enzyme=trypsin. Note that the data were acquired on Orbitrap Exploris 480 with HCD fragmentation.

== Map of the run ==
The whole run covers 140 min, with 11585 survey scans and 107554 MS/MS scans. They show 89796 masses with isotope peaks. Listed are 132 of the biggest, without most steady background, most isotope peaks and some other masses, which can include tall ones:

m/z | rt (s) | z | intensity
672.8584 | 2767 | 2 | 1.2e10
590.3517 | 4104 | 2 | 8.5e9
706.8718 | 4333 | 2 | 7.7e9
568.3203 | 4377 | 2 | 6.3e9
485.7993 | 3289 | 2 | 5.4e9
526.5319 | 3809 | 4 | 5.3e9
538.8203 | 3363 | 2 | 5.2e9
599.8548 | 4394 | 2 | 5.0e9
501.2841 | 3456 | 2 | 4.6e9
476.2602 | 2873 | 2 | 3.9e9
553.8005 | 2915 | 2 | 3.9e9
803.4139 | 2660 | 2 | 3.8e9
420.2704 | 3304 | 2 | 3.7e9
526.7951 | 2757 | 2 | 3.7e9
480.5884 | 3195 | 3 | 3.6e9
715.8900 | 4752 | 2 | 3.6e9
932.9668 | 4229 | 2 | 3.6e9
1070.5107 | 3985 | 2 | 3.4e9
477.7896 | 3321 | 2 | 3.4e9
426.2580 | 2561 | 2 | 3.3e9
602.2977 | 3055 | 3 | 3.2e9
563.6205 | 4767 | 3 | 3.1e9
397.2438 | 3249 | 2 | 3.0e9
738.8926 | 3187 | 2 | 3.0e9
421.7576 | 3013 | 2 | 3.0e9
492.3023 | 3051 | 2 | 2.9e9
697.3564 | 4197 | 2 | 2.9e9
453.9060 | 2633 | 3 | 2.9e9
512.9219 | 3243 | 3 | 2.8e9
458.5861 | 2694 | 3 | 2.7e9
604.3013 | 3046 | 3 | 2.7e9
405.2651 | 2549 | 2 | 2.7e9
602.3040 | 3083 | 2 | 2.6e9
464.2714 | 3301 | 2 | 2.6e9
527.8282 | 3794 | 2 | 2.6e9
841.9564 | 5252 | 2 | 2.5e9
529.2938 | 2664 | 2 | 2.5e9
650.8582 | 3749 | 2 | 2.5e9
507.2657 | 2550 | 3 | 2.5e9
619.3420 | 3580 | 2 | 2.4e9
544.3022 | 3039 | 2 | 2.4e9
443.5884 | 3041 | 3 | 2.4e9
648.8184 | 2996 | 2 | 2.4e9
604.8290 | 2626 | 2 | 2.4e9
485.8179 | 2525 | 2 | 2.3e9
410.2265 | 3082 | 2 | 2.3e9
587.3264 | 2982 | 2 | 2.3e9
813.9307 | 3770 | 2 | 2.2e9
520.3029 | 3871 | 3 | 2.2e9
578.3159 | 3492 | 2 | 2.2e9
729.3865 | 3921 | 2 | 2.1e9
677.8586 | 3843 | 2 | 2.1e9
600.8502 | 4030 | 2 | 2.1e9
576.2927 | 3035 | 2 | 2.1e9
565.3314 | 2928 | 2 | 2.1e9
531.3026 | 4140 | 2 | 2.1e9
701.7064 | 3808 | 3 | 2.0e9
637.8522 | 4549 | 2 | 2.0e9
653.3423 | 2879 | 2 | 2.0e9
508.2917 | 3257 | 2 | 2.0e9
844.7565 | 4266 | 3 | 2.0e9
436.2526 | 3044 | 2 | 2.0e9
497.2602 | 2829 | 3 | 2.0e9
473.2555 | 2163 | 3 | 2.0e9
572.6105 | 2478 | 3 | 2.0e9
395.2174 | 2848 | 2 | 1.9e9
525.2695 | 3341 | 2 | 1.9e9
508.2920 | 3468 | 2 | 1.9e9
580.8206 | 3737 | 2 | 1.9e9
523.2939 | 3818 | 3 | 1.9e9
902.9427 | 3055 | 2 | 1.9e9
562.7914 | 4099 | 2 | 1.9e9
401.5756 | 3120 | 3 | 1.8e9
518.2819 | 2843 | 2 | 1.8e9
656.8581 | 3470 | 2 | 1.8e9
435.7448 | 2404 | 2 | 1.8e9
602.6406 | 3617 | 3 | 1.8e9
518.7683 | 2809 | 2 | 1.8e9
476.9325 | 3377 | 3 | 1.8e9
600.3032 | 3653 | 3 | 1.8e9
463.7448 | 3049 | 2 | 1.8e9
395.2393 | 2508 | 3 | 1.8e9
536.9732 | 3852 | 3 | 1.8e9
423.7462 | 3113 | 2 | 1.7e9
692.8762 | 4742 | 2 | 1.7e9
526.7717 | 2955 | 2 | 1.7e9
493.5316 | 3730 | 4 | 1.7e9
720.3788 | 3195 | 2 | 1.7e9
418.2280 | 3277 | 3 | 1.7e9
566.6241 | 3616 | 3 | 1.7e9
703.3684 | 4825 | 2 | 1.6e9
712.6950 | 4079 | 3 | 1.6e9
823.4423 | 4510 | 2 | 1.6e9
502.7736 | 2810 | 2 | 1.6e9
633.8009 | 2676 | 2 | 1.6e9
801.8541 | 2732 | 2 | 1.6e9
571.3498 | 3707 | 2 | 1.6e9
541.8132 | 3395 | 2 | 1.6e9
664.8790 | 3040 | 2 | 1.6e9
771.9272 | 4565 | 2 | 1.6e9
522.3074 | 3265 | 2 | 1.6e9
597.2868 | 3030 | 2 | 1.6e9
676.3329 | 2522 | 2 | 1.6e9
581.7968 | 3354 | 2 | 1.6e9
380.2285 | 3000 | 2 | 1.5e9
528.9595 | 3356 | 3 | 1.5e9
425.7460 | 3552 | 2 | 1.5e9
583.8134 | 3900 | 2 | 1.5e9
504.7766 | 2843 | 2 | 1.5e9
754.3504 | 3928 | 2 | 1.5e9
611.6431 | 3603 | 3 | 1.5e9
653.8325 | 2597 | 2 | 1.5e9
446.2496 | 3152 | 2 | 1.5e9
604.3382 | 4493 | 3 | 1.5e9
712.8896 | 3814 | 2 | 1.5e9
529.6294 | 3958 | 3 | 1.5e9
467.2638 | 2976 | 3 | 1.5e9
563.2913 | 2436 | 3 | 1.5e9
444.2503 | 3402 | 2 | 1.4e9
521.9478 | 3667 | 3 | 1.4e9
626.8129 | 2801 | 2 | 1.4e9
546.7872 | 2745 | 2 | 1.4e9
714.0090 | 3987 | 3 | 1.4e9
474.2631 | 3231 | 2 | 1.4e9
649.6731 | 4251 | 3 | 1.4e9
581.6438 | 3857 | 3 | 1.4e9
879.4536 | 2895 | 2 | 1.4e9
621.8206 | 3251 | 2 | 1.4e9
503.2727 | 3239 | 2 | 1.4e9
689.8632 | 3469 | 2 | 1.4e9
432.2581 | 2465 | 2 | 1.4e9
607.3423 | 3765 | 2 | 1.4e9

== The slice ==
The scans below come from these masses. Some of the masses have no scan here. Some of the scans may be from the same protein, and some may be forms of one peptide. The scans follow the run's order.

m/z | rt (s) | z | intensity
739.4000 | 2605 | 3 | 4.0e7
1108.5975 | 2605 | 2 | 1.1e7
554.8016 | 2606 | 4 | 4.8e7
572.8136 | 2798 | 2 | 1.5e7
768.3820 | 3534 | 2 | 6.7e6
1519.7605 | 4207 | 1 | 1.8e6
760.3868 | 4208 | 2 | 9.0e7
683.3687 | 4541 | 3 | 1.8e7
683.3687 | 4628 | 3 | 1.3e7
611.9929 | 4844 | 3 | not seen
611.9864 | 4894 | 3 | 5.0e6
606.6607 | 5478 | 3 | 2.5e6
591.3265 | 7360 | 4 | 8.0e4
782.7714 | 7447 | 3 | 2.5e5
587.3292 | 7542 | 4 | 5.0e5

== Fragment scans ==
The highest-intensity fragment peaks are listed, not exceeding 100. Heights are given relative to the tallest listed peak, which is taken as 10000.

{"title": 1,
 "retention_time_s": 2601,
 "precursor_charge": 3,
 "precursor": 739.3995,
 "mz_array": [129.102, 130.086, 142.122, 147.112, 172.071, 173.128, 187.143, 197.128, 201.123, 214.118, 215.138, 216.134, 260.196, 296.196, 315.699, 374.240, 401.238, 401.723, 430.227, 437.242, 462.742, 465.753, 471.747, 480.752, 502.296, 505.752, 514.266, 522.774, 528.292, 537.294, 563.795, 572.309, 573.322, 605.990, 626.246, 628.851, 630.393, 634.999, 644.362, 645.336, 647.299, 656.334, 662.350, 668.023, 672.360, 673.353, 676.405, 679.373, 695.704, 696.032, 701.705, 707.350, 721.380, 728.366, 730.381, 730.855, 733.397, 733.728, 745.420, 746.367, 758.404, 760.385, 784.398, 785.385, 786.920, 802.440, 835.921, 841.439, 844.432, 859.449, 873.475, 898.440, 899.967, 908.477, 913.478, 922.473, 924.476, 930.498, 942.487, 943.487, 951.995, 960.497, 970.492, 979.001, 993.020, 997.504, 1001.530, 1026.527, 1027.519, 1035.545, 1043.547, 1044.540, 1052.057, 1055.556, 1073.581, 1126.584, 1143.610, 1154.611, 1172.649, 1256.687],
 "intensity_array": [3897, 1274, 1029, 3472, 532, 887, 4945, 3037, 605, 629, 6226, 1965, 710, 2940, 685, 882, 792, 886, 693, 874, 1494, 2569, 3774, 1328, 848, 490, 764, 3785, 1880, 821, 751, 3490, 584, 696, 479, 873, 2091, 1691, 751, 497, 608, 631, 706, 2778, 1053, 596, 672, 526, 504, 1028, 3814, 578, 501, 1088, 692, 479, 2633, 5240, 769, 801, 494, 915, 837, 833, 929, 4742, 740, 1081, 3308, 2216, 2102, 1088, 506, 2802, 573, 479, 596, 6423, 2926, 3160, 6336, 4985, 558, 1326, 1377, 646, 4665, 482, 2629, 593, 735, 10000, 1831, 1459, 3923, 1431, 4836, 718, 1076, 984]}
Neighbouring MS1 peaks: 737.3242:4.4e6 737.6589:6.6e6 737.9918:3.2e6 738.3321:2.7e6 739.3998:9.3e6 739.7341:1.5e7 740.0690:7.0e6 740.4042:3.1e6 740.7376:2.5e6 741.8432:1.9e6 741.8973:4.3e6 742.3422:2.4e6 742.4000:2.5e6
Sequence: ITVSKDNTTIVNGAGDKQNIK
Assignment confidence: 0.99
Other candidates: nothing close
Marked peaks:
ion	m/z
y(1)-H2O	129.102
y(1)-NH3	130.086
y(1)	147.112
NG internal	172.071
TV-CO internal	173.128
a(2)	187.143
b(2)-H2O	197.128
TV internal	201.123
VN internal	214.118
b(2)	215.138
SK internal	216.134
y(2)	260.196
b(3)-H2O	296.196
y(5)++	315.699
y(3)	374.240
b(4)	401.238
y(7)++	401.723
b(8)++	430.227
y(8)++	437.242
y(9)++	465.753
b(9)-H2O++	471.747
b(9)++	480.752
y(4)	502.296
y(10)++	522.774
b(10)-H2O++	528.292
b(10)++	537.294
y(11)-NH3++	563.795
y(11)++	572.309
y(12)++	628.851
y(5)	630.393
y(18)+++	634.999
b(6)	644.362
y(19)+++	668.023
b(13)++	672.360
y(13)++	679.373
y(20)+++	701.705
y(14)-NH3++	721.380
parent-H2O+++	733.397
parent-NH3+++	733.728
y(6)	745.420
b(7)	758.404
b(16)-NH3++	785.385
y(15)++	786.920
y(7)	802.440
y(16)-NH3++	835.921
b(8)-H2O	841.439
y(16)++	844.432
b(8)	859.449
y(8)	873.475
y(17)-NH3++	899.967
y(17)++	908.477
y(9)-NH3	913.478
y(9)	930.498
b(9)-H2O	942.487
b(9)-H2O 13C	943.487
y(18)++	951.995
b(9)	960.497
b(19)-NH3++	970.492
b(19)++	979.001
y(19)-NH3++	993.020
y(19)++	1001.530
y(10)-H2O	1026.527
y(10)-NH3	1027.519
b(20)++	1035.545
y(20)-NH3++	1043.547
y(10)	1044.540
y(20)++	1052.057
b(10)	1073.581
y(11)-NH3	1126.584
y(11)	1143.610
b(11)	1172.649
y(12)	1256.687

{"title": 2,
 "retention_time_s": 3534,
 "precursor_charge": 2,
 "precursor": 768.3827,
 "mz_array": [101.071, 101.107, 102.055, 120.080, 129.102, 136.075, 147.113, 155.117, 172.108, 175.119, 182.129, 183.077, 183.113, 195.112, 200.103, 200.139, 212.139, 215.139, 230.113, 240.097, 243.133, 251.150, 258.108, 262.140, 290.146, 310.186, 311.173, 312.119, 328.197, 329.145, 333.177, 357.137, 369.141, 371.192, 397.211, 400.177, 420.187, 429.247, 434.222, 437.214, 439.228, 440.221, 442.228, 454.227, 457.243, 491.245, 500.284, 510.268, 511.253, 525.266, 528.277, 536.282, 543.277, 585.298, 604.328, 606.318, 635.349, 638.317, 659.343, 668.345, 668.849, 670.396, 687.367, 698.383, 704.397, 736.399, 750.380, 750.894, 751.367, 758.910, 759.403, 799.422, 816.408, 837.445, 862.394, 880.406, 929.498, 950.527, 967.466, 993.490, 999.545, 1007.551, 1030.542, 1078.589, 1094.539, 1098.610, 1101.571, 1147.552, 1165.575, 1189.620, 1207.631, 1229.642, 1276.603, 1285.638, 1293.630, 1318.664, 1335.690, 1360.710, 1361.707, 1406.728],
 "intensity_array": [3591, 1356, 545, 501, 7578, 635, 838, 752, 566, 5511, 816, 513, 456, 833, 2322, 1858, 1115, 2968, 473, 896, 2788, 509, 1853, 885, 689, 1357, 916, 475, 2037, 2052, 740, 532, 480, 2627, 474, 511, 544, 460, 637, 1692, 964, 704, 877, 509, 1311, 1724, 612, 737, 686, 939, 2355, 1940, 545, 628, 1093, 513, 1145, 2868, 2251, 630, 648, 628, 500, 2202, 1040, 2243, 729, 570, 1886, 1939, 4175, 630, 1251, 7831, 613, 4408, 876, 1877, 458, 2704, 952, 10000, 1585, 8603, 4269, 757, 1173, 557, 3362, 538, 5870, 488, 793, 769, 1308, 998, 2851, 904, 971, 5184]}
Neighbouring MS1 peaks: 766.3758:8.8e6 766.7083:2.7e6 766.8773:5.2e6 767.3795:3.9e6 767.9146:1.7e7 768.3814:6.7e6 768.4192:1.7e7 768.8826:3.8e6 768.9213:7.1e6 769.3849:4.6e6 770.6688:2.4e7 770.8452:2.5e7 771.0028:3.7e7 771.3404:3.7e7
Sequence: LEQATIEM(ox)LGTADK
Assignment confidence: 0.99
Other candidates: nothing close
Marked peaks:
ion	m/z
Q immonium	101.071
K immonium	101.107
E immonium	102.055
y(1)-H2O	129.102
y(1)	147.113
a(2)	215.139
GTA internal	230.113
b(2)	243.133
y(2)	262.140
EQA internal	329.145
y(3)	333.177
b(3)	371.192
y(4)	434.222
b(4)	442.228
y(5)	491.245
b(5)-H2O	525.266
b(5)	543.277
y(6)	604.328
y(12)-H2O++	638.317
y(7)-CH4SO	687.367
y(7)	751.367
y(8)-CH4SO	816.408
y(8)-H2O	862.394
y(8)	880.406
y(9)-CH4SO	929.498
y(9)	993.490
y(10)-CH4SO	1030.542
y(10)	1094.539
y(11)-CH4SO	1101.571
y(11)	1165.575
y(12)-CH4SO	1229.642
y(12)-NH3	1276.603
y(12)	1293.630
Likely also present: KAQEAGITTVVFDR (2+, m/z 767.91): y(1) 175.119, b(2) 200.139, y(2) 290.146, b(3) 328.197, y(3) 437.214, b(4) 457.243, b(5) 528.277, y(4) 536.282, b(6) 585.298, y(5) 635.349, b(7) 698.383, y(6) 736.399, y(7) 837.445, y(8) 950.527, b(10) 999.545, y(9) 1007.551, y(10) 1078.589, b(11) 1098.610, y(11) 1207.631, y(12) 1335.690, b(13) 1360.710, y(13) 1406.728

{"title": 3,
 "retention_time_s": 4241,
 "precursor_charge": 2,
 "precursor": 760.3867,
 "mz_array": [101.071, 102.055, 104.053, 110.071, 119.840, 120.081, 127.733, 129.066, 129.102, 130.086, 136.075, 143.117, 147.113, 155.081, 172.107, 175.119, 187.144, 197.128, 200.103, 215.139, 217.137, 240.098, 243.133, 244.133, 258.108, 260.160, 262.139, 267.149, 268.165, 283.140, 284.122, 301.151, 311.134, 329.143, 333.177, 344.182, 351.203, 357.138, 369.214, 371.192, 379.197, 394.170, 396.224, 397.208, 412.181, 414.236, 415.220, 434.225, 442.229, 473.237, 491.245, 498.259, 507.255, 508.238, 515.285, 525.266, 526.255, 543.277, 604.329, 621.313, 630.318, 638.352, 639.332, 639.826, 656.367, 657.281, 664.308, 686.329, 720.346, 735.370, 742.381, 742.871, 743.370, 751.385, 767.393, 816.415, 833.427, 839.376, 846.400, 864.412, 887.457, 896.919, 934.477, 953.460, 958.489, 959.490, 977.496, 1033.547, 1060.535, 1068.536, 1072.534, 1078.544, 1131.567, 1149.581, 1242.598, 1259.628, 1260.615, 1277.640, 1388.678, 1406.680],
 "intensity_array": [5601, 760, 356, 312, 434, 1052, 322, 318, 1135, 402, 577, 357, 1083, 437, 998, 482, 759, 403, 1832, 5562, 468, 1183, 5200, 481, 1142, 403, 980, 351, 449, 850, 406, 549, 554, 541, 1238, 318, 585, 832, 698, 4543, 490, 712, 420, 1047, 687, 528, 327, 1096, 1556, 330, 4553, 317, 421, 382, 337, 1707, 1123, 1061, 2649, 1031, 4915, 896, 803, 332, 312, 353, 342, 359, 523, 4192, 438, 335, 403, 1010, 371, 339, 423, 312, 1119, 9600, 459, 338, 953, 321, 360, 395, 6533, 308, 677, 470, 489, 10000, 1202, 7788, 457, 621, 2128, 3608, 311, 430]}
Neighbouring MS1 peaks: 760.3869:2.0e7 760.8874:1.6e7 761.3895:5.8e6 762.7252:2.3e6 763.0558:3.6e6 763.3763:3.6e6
Compared with scan 2, the neutral mass is about 15.99 Da lighter. Shared peaks include that scan's b(4), b(5), y(1), y(2), y(3), y(4), y(5) and y(6). Moved by the same mass: scan 2's y(7) to 735.370, y(8) to 864.412, y(9) to 977.496, y(10) to 1078.544, y(11) to 1149.581.
Sequence: LEQATIEMLGTADK
Assignment confidence: 0.99
Other candidates: nothing close
Marked peaks:
ion	m/z
Q immonium	101.071
E immonium	102.055
M immonium	104.053
y(1)-H2O	129.102
y(1)-NH3	130.086
y(1)	147.113
QA-CO internal	172.107
QA internal	200.103
a(2)	215.139
EQ-H2O internal	240.098
b(2)	243.133
EQ internal	258.108
y(2)	262.139
QAT-H2O internal	283.140
QAT internal	301.151
EQA-H2O internal	311.134
EQA internal	329.143
y(3)	333.177
TIE internal	344.182
b(3)	371.192
a(4)	414.236
ATIE internal	415.220
y(4)	434.225
b(4)	442.229
y(5)-H2O	473.237
y(5)	491.245
a(5)	515.285
b(5)-H2O	525.266
b(5)-NH3	526.255
b(5)	543.277
y(6)	604.329
y(12)-H2O++	630.318
b(6)-H2O	638.352
b(6)	656.367
y(7)	735.370
parent-H2O++	751.385
b(7)-H2O	767.393
y(8)-H2O	846.400
y(8)	864.412
y(9)-H2O	959.490
y(9)	977.496
y(10)-H2O	1060.535
b(10)-H2O	1068.536
y(10)	1078.544
y(11)-H2O	1131.567
y(11)	1149.581
y(12)-H2O	1259.628
y(12)-NH3	1260.615
y(12)	1277.640
y(13)-H2O	1388.678
y(13)	1406.680

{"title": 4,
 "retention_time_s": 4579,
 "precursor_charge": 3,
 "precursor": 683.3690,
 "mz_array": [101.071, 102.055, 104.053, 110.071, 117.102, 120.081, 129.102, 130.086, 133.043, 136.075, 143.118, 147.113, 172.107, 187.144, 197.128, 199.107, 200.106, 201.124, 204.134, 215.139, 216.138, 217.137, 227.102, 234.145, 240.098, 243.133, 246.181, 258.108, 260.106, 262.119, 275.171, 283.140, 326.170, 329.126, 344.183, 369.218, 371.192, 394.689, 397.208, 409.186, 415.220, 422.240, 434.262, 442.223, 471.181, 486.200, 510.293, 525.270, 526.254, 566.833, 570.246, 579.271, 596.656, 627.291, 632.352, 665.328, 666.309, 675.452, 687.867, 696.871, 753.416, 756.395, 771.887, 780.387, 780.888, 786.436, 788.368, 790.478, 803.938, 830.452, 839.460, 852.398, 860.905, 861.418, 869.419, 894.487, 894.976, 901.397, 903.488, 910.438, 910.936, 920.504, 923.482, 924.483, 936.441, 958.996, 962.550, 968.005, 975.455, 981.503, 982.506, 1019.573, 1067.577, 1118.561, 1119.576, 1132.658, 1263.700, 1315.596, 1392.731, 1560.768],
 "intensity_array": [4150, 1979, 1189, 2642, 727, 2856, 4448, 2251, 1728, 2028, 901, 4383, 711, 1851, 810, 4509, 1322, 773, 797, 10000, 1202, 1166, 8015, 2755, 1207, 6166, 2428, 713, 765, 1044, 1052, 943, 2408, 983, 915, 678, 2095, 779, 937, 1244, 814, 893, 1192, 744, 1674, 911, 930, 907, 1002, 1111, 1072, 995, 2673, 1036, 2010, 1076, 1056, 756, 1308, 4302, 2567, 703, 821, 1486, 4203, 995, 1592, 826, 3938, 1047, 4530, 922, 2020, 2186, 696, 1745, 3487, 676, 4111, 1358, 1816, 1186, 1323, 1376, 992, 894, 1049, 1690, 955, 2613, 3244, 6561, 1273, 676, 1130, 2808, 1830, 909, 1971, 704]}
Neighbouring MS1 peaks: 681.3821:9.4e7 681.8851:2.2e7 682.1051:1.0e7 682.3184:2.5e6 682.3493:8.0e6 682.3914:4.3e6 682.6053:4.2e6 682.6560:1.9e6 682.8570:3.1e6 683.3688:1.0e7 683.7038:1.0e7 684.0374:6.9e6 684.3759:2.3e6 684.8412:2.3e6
Relative to scan 3, the neutral mass is about 528.33 Da heavier. Shared peaks include that scan's b(2), b(3) and y(1). Shifted by that mass: scan 3's y(4) to 962.550 (y(9) here), y(5) to 1019.573 (y(10) here), y(6) to 1132.658 (y(11) here), y(7) to 1263.700 (y(12) here), y(8) to 1392.731 (y(13) here).
Sequence: LEQATIEMLGTADKITVSK
Assignment confidence: 0.99
Other candidates: nothing close
Marked peaks:
ion	m/z
Q immonium	101.071
E immonium	102.055
M immonium	104.053
y(1)-H2O	129.102
y(1)-NH3	130.086
y(1)	147.113
TV internal	201.124
a(2)	215.139
y(2)	234.145
EQ-H2O internal	240.098
b(2)	243.133
EQ internal	258.108
TIE-H2O internal	326.170
TIE internal	344.183
b(3)	371.192
ATIE internal	415.220
y(4)	434.262
y(10)++	510.293
b(5)-H2O	525.270
b(5)-NH3	526.254
y(11)++	566.833
y(12)++	632.352
y(13)-H2O++	687.867
y(13)++	696.871
y(14)++	753.416
y(15)++	803.938
y(16)-H2O++	830.452
y(16)++	839.460
y(17)-H2O++	894.487
y(17)-NH3++	894.976
y(17)++	903.488
y(18)-H2O++	958.996
y(9)	962.550
y(18)++	968.005
y(10)	1019.573
y(11)	1132.658
y(12)	1263.700
y(13)	1392.731

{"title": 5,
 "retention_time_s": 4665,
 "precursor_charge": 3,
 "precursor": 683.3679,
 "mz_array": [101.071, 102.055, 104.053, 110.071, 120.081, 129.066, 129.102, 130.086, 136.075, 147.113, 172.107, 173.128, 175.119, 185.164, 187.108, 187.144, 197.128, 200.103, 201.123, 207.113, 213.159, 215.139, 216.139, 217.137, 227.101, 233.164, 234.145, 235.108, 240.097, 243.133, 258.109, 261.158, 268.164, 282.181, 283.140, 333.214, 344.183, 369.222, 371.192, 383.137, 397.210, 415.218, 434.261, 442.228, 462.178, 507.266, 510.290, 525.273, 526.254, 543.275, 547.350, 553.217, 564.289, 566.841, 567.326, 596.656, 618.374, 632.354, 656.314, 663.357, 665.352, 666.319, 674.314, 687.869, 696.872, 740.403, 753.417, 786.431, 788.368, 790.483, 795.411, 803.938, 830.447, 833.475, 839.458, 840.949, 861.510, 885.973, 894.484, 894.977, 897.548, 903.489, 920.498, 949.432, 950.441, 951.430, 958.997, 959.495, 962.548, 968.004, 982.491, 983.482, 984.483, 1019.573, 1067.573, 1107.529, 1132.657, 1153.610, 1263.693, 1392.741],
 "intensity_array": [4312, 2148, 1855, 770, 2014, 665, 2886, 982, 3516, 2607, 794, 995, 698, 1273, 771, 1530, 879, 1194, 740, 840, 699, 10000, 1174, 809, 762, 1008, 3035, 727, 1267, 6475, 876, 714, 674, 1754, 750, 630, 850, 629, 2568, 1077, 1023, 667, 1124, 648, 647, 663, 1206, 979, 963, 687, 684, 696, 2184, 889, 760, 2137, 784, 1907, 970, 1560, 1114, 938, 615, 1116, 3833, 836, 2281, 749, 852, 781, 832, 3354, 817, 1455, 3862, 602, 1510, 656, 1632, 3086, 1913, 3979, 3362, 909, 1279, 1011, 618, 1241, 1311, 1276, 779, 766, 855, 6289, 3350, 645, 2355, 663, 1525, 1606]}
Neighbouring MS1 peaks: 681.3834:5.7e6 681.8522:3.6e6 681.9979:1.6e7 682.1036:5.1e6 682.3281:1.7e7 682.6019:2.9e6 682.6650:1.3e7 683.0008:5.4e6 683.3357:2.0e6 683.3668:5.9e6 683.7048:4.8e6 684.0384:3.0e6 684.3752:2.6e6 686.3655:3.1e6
Same precursor as scan 4. Shared peaks include that scan's y(12)++, y(13), y(13)++, y(14)++, y(15)++, y(16)++, y(17)++ and y(18)++.
Sequence: LEQATIEMLGTADKITVSK
Assignment confidence: 0.99
Other candidates: nothing close
Marked peaks:
ion	m/z
Q immonium	101.071
E immonium	102.055
M immonium	104.053
y(1)-H2O	129.102
y(1)-NH3	130.086
y(1)	147.113
QA-CO internal	172.107
TV-CO internal	173.128
VS internal	187.108
QA internal	200.103
TV internal	201.123
a(2)	215.139
y(2)	234.145
EQ-H2O internal	240.097
b(2)	243.133
EQ internal	258.109
y(3)	333.214
TIE internal	344.183
b(3)	371.192
ATIE internal	415.218
y(4)	434.261
b(4)	442.228
y(10)++	510.290
b(5)-H2O	525.273
b(5)-NH3	526.254
b(5)	543.275
y(5)	547.350
y(12)++	632.354
y(13)-H2O++	687.869
y(13)++	696.872
y(14)++	753.417
y(15)++	803.938
y(16)-H2O++	830.447
y(16)++	839.458
y(8)	861.510
y(17)-H2O++	894.484
y(17)-NH3++	894.977
y(17)++	903.489
y(18)-H2O++	958.997
y(18)-NH3++	959.495
y(9)	962.548
y(18)++	968.004
y(10)	1019.573
y(11)	1132.657
y(12)	1263.693
y(13)	1392.741
Likely also present: YADKNVEEISTMVGFANR (3+, m/z 682.00): y(1) 175.119, b(2) 235.108, y(4) 507.266, y(5) 564.289, y(6) 663.357, b(8) 949.432

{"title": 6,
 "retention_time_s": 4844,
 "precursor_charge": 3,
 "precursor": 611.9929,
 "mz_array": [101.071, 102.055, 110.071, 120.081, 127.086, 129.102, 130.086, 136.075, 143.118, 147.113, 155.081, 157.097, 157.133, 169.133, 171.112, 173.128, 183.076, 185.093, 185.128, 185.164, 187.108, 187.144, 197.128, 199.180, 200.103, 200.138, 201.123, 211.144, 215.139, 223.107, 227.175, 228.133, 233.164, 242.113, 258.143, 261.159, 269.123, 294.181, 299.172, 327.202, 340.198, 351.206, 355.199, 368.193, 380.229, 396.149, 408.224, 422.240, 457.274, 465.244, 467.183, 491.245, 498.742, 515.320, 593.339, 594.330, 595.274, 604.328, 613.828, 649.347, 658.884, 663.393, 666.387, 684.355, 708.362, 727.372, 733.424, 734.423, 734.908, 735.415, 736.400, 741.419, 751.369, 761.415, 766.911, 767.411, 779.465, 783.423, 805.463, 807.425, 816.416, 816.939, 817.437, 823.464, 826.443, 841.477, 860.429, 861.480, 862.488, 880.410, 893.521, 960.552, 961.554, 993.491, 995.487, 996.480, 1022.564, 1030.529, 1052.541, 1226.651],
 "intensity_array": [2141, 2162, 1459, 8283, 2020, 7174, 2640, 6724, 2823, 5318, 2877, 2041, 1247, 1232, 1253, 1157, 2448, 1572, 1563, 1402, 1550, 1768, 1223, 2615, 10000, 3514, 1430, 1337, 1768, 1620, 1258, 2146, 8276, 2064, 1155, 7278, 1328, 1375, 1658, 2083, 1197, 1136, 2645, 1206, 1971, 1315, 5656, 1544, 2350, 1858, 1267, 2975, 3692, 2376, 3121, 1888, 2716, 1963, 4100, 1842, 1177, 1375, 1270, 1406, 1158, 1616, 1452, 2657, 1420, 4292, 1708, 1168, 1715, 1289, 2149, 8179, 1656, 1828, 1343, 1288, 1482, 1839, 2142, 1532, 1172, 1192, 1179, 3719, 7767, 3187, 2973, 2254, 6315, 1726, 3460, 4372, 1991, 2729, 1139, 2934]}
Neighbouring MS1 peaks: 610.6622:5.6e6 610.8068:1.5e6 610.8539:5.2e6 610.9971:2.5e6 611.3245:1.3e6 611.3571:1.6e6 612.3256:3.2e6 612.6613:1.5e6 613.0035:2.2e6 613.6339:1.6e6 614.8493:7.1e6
Compared with scan 2, the neutral mass is about 298.21 Da heavier. Shared peaks include scan 2's y(1), y(5), y(6), y(7), y(8) and y(9). Moved by the same mass: that scan's b(5) to 841.477 (b(8) here).
Sequence: GLKLEQATIEM(ox)LGTADK
Assignment confidence: 0.90
Other candidates: nothing close
Marked peaks:
ion	m/z
Q immonium	101.071
E immonium	102.055
y(1)-H2O	129.102
y(1)-NH3	130.086
a(2)	143.118
y(1)	147.113
b(2)	171.112
y(5)	491.245
y(6)	604.328
y(7)	751.369
b(8)-H2O	823.464
b(8)	841.477
y(8)	880.410
y(9)	993.491
Likely also present: IFVGAAFPATVK (2+, m/z 610.85): b(2) 261.159, y(5) 515.320, y(7) 733.424, y(9) 861.480, y(10) 960.552

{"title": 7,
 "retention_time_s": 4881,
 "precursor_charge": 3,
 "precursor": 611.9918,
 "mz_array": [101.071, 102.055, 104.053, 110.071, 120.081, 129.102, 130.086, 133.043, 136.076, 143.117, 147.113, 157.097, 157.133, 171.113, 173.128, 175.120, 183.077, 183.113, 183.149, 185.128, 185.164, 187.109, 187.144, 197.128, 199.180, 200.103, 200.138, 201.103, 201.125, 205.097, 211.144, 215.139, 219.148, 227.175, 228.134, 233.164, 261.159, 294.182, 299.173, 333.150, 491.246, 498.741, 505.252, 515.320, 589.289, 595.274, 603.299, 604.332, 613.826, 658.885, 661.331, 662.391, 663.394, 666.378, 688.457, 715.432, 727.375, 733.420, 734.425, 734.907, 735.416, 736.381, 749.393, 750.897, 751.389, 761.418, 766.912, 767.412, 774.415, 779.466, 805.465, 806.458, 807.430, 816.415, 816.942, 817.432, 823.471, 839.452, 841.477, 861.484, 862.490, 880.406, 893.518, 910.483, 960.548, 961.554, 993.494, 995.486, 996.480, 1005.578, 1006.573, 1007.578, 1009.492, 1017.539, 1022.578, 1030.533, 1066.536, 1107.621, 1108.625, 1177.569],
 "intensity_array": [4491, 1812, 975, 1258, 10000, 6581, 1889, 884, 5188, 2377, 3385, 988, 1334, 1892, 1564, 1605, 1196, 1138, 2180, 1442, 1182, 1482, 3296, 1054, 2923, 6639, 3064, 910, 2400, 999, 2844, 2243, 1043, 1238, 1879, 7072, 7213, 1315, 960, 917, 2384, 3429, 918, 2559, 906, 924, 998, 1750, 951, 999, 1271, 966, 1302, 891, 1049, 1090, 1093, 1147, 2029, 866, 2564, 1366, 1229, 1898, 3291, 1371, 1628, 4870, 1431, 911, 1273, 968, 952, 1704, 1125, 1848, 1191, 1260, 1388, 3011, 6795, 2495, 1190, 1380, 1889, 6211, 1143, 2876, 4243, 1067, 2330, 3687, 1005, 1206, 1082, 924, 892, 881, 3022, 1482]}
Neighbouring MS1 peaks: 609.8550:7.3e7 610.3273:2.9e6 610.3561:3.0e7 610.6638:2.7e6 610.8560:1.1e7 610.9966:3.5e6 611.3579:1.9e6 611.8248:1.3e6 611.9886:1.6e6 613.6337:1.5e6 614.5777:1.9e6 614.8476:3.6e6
The same precursor as scan 6. Shared peaks include scan 6's b(2), b(8), y(1), y(5), y(6), y(8) and y(9).
Sequence: GLKLEQATIEM(ox)LGTADK
Assignment confidence: 0.90
Other candidates: nothing close
Marked peaks:
ion	m/z
Q immonium	101.071
E immonium	102.055
M immonium	104.053
y(1)-H2O	129.102
y(1)-NH3	130.086
a(2)	143.117
y(1)	147.113
b(2)	171.113
y(5)	491.246
y(6)	604.332
y(8)-CH4SO	816.415
b(8)-H2O	823.471
b(8)	841.477
y(8)	880.406
y(9)	993.494
Likely also present: IFVGAAFPATVK (2+, m/z 610.85): b(2) 261.159, y(5) 515.320, y(6) 662.391, y(7) 733.420, y(9) 861.484, y(10) 960.548, y(11) 1107.621

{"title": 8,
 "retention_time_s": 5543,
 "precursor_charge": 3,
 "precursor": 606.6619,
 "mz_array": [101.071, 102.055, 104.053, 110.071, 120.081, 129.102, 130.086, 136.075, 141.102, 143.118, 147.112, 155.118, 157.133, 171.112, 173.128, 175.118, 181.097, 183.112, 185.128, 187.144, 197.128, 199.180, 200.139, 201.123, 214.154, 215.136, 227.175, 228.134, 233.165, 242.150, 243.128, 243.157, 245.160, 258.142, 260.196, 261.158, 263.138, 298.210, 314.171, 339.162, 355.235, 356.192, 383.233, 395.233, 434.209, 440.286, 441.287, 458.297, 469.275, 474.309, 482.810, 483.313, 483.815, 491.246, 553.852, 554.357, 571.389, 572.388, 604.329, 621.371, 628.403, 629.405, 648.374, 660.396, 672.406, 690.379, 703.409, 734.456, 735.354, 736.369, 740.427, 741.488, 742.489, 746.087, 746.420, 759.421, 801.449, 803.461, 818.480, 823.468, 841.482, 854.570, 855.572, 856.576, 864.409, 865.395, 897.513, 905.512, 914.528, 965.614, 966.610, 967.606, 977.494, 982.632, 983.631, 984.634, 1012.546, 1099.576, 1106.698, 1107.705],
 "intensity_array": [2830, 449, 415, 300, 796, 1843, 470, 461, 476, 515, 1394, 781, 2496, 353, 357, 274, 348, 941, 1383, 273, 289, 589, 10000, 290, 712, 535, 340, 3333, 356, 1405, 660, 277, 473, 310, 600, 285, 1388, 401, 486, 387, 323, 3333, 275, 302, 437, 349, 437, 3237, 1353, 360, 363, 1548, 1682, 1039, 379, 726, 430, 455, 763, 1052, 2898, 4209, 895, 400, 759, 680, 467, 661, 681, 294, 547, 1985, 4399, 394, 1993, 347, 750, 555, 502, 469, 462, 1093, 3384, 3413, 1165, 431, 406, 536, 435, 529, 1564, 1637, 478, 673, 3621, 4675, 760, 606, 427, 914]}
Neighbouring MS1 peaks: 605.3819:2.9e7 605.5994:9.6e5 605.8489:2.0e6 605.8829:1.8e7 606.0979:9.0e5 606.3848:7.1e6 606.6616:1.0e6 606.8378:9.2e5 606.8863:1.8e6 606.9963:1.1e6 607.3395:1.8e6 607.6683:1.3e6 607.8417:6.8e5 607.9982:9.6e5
Compared with scan 7, this peptide measures about 15.99 Da lighter. The peaks in common include scan 7's b(2), b(8), y(1), y(5) and y(6). Shifted by that mass: scan 7's y(8) to 864.409, y(9) to 977.494.
Sequence: GLKLEQATIEMLGTADK
Assignment confidence: 0.90
Other candidates: nothing close
Marked peaks:
ion	m/z
Q immonium	101.071
E immonium	102.055
M immonium	104.053
y(1)-H2O	129.102
y(1)-NH3	130.086
b(3)-H2O++	141.102
a(2)	143.118
y(1)	147.112
b(2)	171.112
b(9)-NH3++	469.275
y(5)	491.246
y(6)	604.329
b(7)	740.427
b(8)-H2O	823.468
b(8)	841.482
y(8)	864.409
y(9)	977.494
Likely also present: NIQLIGLPTLK (2+, m/z 605.38): b(2) 228.134, y(2) 260.196, b(3) 356.192, y(4) 458.297, y(6) 628.403, y(7) 741.488, y(8) 854.570, y(9) 982.632

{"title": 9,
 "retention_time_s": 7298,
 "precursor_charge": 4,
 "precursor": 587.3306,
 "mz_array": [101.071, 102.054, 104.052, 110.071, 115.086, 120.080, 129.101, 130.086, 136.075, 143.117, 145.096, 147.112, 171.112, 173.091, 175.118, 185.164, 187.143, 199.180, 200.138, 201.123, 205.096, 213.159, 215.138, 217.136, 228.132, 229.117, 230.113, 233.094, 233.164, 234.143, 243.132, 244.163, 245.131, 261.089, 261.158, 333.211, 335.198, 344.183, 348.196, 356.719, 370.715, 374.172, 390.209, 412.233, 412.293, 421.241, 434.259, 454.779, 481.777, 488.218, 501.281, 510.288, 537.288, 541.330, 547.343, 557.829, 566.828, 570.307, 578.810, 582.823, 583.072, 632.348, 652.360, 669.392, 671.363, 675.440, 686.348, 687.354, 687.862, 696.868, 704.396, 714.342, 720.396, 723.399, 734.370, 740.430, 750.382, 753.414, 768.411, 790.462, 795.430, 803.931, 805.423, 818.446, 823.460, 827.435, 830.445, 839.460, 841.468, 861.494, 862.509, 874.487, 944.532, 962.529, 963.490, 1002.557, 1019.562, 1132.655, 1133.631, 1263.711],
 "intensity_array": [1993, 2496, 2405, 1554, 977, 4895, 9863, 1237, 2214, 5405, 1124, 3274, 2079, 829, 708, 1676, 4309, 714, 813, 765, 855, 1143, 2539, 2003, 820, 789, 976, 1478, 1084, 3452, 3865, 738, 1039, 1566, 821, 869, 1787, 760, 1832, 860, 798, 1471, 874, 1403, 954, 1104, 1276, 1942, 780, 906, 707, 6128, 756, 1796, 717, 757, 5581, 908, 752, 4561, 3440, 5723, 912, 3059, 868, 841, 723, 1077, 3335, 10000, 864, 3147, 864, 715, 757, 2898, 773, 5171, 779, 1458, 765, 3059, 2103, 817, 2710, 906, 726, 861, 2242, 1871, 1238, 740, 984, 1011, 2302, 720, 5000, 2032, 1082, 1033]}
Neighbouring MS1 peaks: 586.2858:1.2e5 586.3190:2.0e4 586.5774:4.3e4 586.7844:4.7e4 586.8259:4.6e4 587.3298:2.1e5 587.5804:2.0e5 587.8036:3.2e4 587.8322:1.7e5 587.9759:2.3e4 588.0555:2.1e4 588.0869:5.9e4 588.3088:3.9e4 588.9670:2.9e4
Relative to scan 4, this peptide measures about 298.21 Da heavier. Shared peaks include scan 4's y(11), y(11)++, y(12), y(12)++, y(13)++, y(14)++, y(15)++ and y(16)++. Moved by the same mass: that scan's b(2) to 541.330 (b(5) here), b(3) to 669.392 (b(6) here).
Sequence: GLKLEQATIEMLGTADKITVSK
Assignment confidence: 0.99
Other candidates: nothing close
Marked peaks:
ion	m/z
Q immonium	101.071
E immonium	102.054
M immonium	104.052
y(1)-H2O	129.101
y(1)-NH3	130.086
a(2)	143.117
AT-CO internal	145.096
y(1)	147.112
b(2)	171.112
AT internal	173.091
TI-CO internal	187.143
TV internal	201.123
TI internal	215.138
ML-CO internal	217.136
GTA internal	230.113
EM-CO internal	233.094
y(2)	234.143
LE internal	243.132
ML internal	245.131
EM internal	261.089
y(3)	333.211
b(6)++	335.198
b(7)++	370.715
IEM internal	374.172
b(8)-H2O++	412.233
b(4)	412.293
b(8)++	421.241
y(4)	434.259
y(9)++	481.777
y(10)-H2O++	501.281
y(10)++	510.288
b(5)	541.330
y(5)	547.343
y(11)-H2O++	557.829
y(11)++	566.828
parent-H2O++++	582.823
parent-NH3++++	583.072
y(12)++	632.348
b(6)-NH3	652.360
b(6)	669.392
y(6)	675.440
y(13)-H2O++	687.862
y(13)++	696.868
b(7)-NH3	723.399
b(7)	740.430
y(14)++	753.414
y(7)	790.462
y(15)-NH3++	795.430
y(15)++	803.931
b(8)-H2O	823.460
b(16)-H2O++	827.435
y(16)-H2O++	830.445
y(16)++	839.460
b(8)	841.468
y(8)	861.494
y(9)-H2O	944.532
y(9)	962.529
y(10)-NH3	1002.557
y(10)	1019.562
y(11)	1132.655
y(12)	1263.711

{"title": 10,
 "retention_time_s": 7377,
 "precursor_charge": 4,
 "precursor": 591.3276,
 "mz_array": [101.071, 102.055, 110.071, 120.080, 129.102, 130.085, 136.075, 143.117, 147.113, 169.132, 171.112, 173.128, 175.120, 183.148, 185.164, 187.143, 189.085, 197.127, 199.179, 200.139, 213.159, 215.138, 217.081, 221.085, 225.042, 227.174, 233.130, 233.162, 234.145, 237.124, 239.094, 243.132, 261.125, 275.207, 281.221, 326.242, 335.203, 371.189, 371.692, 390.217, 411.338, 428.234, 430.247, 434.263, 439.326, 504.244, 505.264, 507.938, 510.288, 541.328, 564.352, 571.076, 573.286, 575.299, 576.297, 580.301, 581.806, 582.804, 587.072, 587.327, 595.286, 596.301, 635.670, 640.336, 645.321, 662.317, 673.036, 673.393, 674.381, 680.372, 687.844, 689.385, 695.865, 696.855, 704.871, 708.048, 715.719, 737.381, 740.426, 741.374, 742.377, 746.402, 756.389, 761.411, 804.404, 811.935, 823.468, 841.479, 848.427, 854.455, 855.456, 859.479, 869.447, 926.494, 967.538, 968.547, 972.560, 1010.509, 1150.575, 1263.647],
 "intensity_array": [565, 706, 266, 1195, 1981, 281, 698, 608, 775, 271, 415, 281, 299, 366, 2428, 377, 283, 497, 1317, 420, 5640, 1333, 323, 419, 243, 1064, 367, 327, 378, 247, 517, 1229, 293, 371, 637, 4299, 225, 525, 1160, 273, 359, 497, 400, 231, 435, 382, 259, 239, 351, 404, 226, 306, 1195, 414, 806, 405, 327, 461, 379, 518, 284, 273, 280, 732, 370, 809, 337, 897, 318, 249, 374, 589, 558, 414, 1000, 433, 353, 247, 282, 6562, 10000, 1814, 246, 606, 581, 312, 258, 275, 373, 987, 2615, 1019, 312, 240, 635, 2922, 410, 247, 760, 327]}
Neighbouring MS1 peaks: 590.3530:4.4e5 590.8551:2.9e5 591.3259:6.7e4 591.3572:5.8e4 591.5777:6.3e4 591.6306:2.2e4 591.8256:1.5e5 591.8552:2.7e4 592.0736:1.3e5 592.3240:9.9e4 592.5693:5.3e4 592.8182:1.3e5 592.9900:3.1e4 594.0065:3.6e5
Compared with scan 9, this peptide measures about 15.99 Da heavier. Recurring here: that scan's b(5), b(6)++, b(7), b(8), y(1), y(2), y(4) and y(10)++. Shifted by that mass, divided by the ion's charge: that scan's y(13)++ to 704.871, y(14)++ to 761.411, y(15)++ to 811.935.
Sequence: GLKLEQATIEM(ox)LGTADKITVSK
Assignment confidence: 0.90
Other candidates: nothing close
Marked peaks:
ion	m/z
Q immonium	101.071
E immonium	102.055
y(1)-H2O	129.102
y(1)-NH3	130.085
a(2)	143.117
y(1)	147.113
b(2)	171.112
y(2)	234.145
b(6)++	335.203
y(4)	434.263
y(14)+++	507.938
y(10)++	510.288
b(5)	541.328
parent-NH3++++	587.072
parent-NH3++++ 13C	587.327
y(13)-H2O++	695.865
y(13)++	704.871
b(7)	740.426
y(14)++	761.411
y(15)++	811.935
b(8)-H2O	823.468
b(8)	841.479
Likely also present: VLILPAPAEEK (2+, m/z 590.35): b(2) 213.159, b(3) 326.242, b(4) 439.326, y(5) 573.286, y(7) 741.374, y(8) 854.455, y(9) 967.538

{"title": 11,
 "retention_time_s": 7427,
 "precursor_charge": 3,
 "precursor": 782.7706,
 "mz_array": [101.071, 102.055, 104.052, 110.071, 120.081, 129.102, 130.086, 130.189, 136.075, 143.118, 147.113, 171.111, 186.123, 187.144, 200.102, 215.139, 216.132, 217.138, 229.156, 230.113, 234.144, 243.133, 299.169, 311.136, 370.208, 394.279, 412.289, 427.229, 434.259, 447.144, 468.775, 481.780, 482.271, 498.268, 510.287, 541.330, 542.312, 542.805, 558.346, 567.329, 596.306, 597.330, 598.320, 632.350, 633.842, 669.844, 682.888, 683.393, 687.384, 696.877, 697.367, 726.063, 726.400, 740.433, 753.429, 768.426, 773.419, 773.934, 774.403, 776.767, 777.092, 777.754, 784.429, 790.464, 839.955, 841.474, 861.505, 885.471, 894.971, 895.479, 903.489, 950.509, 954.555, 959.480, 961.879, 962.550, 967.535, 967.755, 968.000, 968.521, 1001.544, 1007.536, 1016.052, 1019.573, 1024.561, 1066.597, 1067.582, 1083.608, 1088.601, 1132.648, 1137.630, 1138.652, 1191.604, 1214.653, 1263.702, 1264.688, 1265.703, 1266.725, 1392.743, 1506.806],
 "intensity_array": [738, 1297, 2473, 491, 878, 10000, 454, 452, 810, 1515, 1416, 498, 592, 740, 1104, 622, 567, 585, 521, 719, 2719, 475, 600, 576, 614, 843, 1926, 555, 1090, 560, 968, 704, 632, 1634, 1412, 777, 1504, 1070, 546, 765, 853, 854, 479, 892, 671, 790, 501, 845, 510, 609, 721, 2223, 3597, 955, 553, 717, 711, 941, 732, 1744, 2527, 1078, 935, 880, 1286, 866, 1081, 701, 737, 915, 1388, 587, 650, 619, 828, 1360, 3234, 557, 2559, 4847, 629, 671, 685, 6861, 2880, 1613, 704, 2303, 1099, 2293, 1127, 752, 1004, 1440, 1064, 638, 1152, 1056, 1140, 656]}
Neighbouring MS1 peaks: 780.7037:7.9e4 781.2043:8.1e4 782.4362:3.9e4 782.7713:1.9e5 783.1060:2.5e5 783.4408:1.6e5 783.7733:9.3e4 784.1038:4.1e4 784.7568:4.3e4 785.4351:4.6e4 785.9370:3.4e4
The same neutral mass as scan 9, in a different charge state, but 2 min later. The peaks in common include that scan's y(9)++, y(10), y(10)++, y(11), y(12), y(12)++, y(13)++ and y(14)++.
Sequence: GLKLEQATIEMLGTADKITVSK
Assignment confidence: 0.99
Other candidates: nothing close
Marked peaks:
ion	m/z
Q immonium	101.071
E immonium	102.055
M immonium	104.052
y(1)-H2O	129.102
y(1)-NH3	130.086
a(2)	143.118
y(1)	147.113
b(2)	171.111
TI-CO internal	187.144
QA internal	200.102
TI internal	215.139
y(2)-H2O	216.132
GTA internal	230.113
y(2)	234.144
LE internal	243.133
b(4)-H2O	394.279
b(4)	412.289
y(4)	434.259
b(9)-H2O++	468.775
y(9)++	481.780
y(10)++	510.287
b(5)	541.330
b(10)++	542.312
y(12)++	632.350
y(13)++	696.877
y(20)+++	726.063
y(20)+++ 13C	726.400
b(7)	740.433
y(14)++	753.429
parent-H2O+++	776.767
parent-NH3+++	777.092
y(7)	790.464
b(8)	841.474
y(8)	861.505
y(17)-NH3++	894.971
y(17)-NH3++ 13C	895.479
y(17)++	903.489
b(9)	954.555
y(18)-NH3++	959.480
y(9)	962.550
y(18)++	968.000
y(10)-H2O	1001.544
b(19)++	1007.536
y(19)-NH3++	1016.052
y(10)	1019.573
y(19)++	1024.561
b(10)-NH3	1066.597
b(10)	1083.608
y(20)++	1088.601
y(11)	1132.648
b(11)	1214.653
y(12)	1263.702
y(13)	1392.743

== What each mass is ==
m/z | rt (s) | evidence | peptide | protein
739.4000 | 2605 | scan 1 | ITVSKDNTTIVNGAGDKQNIK | groL
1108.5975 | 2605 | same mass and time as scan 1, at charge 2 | ITVSKDNTTIVNGAGDKQNIK | groL
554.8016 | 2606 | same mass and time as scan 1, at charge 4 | ITVSKDNTTIVNGAGDKQNIK | groL
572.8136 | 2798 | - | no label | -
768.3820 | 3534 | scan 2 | LEQATIEM(ox)LGTADK | groL
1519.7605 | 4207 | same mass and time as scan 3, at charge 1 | LEQATIEMLGTADK | groL
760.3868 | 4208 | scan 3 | LEQATIEMLGTADK | groL
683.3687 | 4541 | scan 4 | LEQATIEMLGTADKITVSK | groL
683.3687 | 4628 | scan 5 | LEQATIEMLGTADKITVSK | groL
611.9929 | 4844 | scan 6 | GLKLEQATIEM(ox)LGTADK | groL
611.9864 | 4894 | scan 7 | GLKLEQATIEM(ox)LGTADK | groL
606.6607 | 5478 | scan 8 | GLKLEQATIEMLGTADK | groL
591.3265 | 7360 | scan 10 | GLKLEQATIEM(ox)LGTADKITVSK | groL
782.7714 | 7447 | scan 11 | GLKLEQATIEMLGTADKITVSK | groL
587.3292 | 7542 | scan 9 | GLKLEQATIEMLGTADKITVSK | groL

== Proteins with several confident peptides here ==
- Scans 1, 2, 3, 4, 5, 6, 7, 8, 9, 10 and 11: 5 peptides of Chaperonin GroEL (groL, A0A139LU47, Bacteroides intestinalis). These scans cover residues 306-343 of its 545 residues.